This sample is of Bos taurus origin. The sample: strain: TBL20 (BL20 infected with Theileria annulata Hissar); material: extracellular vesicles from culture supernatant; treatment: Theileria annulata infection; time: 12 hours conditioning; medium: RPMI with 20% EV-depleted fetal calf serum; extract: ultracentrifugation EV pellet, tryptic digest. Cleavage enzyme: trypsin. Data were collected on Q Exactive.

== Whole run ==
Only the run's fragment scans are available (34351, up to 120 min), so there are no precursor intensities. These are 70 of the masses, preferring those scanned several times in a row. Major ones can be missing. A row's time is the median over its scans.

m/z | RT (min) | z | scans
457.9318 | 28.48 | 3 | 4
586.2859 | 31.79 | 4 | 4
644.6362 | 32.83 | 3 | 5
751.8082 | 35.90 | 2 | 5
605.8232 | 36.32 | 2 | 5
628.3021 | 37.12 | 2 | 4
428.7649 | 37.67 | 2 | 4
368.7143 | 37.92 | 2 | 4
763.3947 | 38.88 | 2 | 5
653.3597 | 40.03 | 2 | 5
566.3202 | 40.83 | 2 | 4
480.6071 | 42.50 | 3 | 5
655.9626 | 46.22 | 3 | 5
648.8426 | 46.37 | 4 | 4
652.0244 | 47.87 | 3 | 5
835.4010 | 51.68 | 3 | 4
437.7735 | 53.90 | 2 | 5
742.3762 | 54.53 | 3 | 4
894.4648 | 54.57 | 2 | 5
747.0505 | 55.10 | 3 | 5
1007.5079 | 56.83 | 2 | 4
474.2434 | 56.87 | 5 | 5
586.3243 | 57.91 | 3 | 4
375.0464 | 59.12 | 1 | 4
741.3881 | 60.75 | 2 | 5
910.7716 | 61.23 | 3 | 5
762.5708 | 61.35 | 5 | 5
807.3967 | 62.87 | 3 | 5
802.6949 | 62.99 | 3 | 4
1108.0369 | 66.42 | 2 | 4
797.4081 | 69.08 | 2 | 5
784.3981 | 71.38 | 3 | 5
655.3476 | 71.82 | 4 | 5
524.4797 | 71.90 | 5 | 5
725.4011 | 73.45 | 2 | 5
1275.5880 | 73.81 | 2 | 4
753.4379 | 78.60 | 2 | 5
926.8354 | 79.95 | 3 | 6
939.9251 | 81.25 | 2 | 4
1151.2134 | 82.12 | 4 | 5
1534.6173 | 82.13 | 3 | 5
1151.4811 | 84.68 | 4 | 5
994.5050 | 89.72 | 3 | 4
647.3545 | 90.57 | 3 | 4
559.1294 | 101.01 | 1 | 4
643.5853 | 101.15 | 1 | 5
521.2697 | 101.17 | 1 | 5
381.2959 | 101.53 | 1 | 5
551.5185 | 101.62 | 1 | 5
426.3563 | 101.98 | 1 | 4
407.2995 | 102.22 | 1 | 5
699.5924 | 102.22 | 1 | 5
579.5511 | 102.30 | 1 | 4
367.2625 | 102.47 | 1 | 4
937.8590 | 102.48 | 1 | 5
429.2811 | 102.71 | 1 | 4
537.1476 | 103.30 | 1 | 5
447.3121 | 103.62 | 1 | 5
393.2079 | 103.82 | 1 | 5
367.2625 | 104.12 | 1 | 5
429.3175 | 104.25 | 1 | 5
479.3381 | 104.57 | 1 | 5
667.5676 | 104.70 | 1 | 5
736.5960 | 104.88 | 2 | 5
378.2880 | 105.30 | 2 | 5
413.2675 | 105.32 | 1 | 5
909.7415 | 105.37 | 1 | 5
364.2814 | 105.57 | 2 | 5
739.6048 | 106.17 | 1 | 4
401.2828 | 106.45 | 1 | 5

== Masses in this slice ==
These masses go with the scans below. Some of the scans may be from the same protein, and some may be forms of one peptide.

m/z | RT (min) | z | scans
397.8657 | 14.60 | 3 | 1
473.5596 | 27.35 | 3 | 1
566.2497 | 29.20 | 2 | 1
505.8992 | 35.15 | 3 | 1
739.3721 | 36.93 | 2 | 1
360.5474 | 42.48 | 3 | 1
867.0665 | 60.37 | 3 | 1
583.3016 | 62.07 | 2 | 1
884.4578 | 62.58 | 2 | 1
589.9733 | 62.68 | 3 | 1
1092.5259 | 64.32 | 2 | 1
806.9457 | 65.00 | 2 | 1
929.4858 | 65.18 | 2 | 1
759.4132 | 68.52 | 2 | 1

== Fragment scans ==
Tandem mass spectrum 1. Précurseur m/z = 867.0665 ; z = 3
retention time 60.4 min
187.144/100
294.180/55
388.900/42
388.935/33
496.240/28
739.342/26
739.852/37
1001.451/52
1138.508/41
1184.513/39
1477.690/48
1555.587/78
Candidate: TIQSELGDYDPELHGADYVSDFK
Confidence in the match: 60%
Peak assignments:
187.144,a2
294.180,y2
1001.451,y9
1477.690,y13
1138.508,y10
1184.513,y21-NH3++
496.240,y4
739.342,y13++

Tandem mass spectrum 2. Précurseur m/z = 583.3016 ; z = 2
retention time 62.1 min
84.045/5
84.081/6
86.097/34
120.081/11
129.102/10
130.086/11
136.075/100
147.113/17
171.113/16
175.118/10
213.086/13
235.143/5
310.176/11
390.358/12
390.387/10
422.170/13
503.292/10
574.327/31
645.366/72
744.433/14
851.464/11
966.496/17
Candidate: [-17.0265]-QFYVAAQSIR
Confidence in the match: 99%
Peak assignments:
136.075,imm Y
645.366,y6
86.097,imm L/I
574.327,y5
171.113,internal-VA
744.433,y7
422.170,b3
120.081,imm F
175.118,y1
503.292,y4
84.045,a1

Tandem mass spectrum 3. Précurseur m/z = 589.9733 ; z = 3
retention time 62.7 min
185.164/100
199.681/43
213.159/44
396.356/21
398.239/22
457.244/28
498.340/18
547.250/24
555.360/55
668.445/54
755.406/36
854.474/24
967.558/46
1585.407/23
Candidate: LEDPSSEGDGILGPIIR
Confidence in the match: 60%
Peak assignments:
555.360,y5
668.445,y6
498.340,y4

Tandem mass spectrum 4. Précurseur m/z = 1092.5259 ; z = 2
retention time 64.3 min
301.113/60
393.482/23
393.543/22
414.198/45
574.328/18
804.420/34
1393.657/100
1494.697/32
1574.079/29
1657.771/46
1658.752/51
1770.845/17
Candidate: DGQLIYTPFTEDTETVAQR
Confidence in the match: 90%
Peak assignments:
1393.657,y12
301.113,b3
1657.771,y14
414.198,b4
804.420,y7
1494.697,y13
574.328,y5
1770.845,y15

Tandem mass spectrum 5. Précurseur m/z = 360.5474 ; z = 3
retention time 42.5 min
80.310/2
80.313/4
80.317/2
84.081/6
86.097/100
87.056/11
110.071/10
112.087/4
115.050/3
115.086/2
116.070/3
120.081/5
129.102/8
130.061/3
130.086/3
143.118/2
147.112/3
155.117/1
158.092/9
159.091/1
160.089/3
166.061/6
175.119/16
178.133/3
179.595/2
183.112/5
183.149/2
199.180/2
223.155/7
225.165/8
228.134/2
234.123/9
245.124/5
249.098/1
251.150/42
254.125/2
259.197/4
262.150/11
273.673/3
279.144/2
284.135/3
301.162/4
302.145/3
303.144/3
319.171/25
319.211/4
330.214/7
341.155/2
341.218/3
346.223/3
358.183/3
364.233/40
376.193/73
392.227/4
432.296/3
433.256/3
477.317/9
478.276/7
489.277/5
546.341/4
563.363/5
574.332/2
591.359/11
Candidate: LHLLNLGGSR
Confidence in the match: 99%
Peak assignments:
86.097,imm L/I
376.193,y4
251.150,b2
364.233,b3
319.171,y3
175.119,y1
87.056,imm N
591.359,b5
262.150,y2
110.071,imm H
477.317,b4
158.092,y1-NH3
223.155,a2
478.276,internal-HLLN
245.124,y2-NH3
563.363,a5
489.277,y5
112.087,imm R-NH3
301.162,y3-H2O
358.183,y4-H2O
115.050,internal-GG
302.145,y3-NH3
346.223,b3-H2O
341.218,internal-LLN
160.089,y3++
228.134,internal-LN
574.332,b5-NH3
179.595,y4-H2O++

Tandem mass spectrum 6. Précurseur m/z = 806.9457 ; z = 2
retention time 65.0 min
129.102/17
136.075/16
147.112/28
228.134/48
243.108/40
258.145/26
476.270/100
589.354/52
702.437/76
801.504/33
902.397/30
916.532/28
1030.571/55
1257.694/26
Candidate: LNQNLNDVLISLEK
Confidence in the match: 99%
Peak assignments:
476.270,y4
702.437,y6
1030.571,y9
589.354,y5
228.134,b2
243.108,internal-NQ
801.504,y7
147.112,y1
916.532,y8
1257.694,y11
258.145,y2-H2O
129.102,y1-H2O

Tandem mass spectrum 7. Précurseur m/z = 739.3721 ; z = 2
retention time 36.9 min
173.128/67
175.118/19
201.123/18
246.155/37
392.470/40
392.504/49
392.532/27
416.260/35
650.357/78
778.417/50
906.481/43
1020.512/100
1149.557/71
Candidate: SLQENQQSFAVAR
Confidence in the match: 99%
Peak assignments:
1020.512,y9
650.357,y6
1149.557,y10
173.128,a2
778.417,y7
906.481,y8
246.155,y2
416.260,y4
175.118,y1
201.123,b2

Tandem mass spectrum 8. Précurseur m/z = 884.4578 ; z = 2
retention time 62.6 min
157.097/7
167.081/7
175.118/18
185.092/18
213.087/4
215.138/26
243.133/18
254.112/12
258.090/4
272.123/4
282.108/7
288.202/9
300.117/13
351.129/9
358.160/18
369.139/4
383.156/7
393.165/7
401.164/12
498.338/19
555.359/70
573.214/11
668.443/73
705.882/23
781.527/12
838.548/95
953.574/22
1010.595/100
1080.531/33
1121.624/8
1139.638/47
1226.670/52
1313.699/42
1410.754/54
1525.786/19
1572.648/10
Candidate: LEDPSSEGDGILGPIIR
Confidence in the match: 99%
Peak assignments:
1010.595,y10
838.548,y8
668.443,y6
555.359,y5
1410.754,y14
1226.670,y12
1139.638,y11
1313.699,y13
215.138,a2
705.882,y14++
953.574,y9
1525.786,y15
498.338,y4
358.160,b3
185.092,internal-PS
243.133,b2
175.118,y1
300.117,internal-DPS
254.112,internal-PSS-H2O
781.527,y7
401.164,internal-PSSE
573.214,internal-PSSEGD
288.202,y2
1121.624,y11-H2O
282.108,internal-DPS-H2O
157.097,internal-PS-CO
167.081,internal-PS-H2O
213.087,internal-DP
272.123,internal-PSS

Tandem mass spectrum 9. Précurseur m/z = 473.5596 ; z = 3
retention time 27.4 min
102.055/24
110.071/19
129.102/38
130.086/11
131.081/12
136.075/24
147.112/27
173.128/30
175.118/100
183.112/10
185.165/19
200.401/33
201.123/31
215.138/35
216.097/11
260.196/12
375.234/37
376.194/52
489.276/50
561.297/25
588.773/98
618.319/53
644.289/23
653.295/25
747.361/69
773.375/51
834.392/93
Candidate: LESC[+57.0215]RPDADLSR
Confidence in the match: 99%
Peak assignments:
175.118,y1
588.773,y10++
773.375,y7
375.234,y3
215.138,a2
561.297,y5
653.295,y11++
102.055,imm E
644.289,y11-H2O++

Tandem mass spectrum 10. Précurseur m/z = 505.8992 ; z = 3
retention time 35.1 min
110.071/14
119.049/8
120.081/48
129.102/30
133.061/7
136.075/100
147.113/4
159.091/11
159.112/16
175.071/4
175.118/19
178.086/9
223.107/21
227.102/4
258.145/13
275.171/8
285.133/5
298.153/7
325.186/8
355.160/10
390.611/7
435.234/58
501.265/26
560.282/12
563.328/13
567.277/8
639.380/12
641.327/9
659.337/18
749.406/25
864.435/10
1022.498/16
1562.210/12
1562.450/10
Candidate: YSDQGTDWKPYR
Confidence in the match: 99%
Peak assignments:
136.075,imm Y
435.234,y3
749.406,y5
223.107,a2
175.118,y1
1022.498,y8
563.328,y4
159.091,imm W
864.435,y6
567.277,y9-NH3++

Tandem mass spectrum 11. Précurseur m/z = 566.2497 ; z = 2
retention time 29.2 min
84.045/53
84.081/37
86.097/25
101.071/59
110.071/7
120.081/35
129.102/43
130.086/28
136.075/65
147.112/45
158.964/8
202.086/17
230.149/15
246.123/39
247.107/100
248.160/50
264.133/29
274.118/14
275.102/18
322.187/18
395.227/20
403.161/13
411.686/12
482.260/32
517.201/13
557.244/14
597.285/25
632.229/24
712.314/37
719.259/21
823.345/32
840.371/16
Candidate: QYQDDSFTK
Confidence in the match: 99%
Peak assignments:
136.075,imm Y
101.071,a1
84.045,imm Q-NH3
248.160,y2
147.112,y1
129.102,y1-H2O
84.081,imm K-NH3
712.314,y6
120.081,imm F
482.260,y4
823.345,y7-NH3
264.133,a2
130.086,y1-NH3
597.285,y5
632.229,b5-H2O
719.259,b6-H2O
395.227,y3
275.102,b2-NH3
840.371,y7
230.149,y2-H2O
274.118,b2-H2O
557.244,p-H2O++
403.161,b3-NH3
517.201,b4-H2O
411.686,y7-H2O++

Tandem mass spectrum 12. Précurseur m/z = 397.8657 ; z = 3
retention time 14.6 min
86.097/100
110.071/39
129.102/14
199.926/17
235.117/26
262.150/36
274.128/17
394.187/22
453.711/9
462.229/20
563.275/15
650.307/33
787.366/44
Candidate: LGPHHSTAESR
Confidence in the match: 99%
Peak assignments:
86.097,imm L/I
787.366,y7
110.071,imm H
262.150,y2
650.307,y6
235.117,internal-PH
394.187,y7++
462.229,y4
563.275,y5
453.711,y8-H2O++

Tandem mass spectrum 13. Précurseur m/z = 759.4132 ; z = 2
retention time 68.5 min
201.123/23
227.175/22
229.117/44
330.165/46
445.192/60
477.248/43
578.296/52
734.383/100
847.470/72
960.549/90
Candidate: LDTDILLGVTC[+57.0215]GLK
Confidence in the match: 99%
Peak assignments:
734.383,y7
960.549,y9
847.470,y8
445.192,b4
578.296,y5
330.165,b3
229.117,b2
477.248,y4
201.123,a2
227.175,internal-IL

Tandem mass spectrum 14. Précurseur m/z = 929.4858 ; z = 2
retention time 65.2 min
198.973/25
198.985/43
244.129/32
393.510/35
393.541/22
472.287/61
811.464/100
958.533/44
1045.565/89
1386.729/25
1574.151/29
Candidate: SLAEANNLSFPLEPLSR
Confidence in the match: 90%
Peak assignments:
811.464,y7
1045.565,y9
472.287,y4
958.533,y8
1386.729,y12

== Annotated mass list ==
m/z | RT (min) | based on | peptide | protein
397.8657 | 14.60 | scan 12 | LGPHHSTAESR | PSEN1
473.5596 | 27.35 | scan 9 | LESC[+57.0215]RPDADLSR | CCNY
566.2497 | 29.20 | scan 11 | QYQDDSFTK | F5
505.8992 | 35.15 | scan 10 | YSDQGTDWKPYR | F5
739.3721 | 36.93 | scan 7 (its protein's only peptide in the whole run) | SLQENQQSFAVAR | LAT2 (rests on one peptide)
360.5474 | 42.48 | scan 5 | LHLLNLGGSR | F5
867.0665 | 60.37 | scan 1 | TIQSELGDYDPELHGADYVSDFK (uncertain) | EPB41, if the peptide is right
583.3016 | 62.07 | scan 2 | [-17.0265]-QFYVAAQSIR | F5
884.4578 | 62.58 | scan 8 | LEDPSSEGDGILGPIIR | F5
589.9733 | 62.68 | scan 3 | LEDPSSEGDGILGPIIR (uncertain) | F5, if the peptide is right
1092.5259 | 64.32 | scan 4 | DGQLIYTPFTEDTETVAQR | PSEN1
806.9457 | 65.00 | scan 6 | LNQNLNDVLISLEK | BIN1
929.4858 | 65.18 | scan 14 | SLAEANNLSFPLEPLSR | CCNY
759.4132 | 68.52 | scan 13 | LDTDILLGVTC[+57.0215]GLK | PGP

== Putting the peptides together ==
- Scans 2, 5, 8, 10 and 11: 5 peptides of Coagulation factor V (F5, Q28107). These scans cover residues 33-42, 398-406, 408-424, 1815-1824 and 2144-2155 of its 2211 residues. Scan 3 may belong here too.
- Scans 4 and 12: 2 peptides of Presenilin-1 (PSEN1, Q9XT97). These scans cover residues 111-129 and 359-369 of its 478 residues.
- Scans 9 and 14: 2 peptides of Cyclin Y (CCNY, A0AAA9S2K0). These scans cover residues 23-34 and 335-351 of its 396 residues.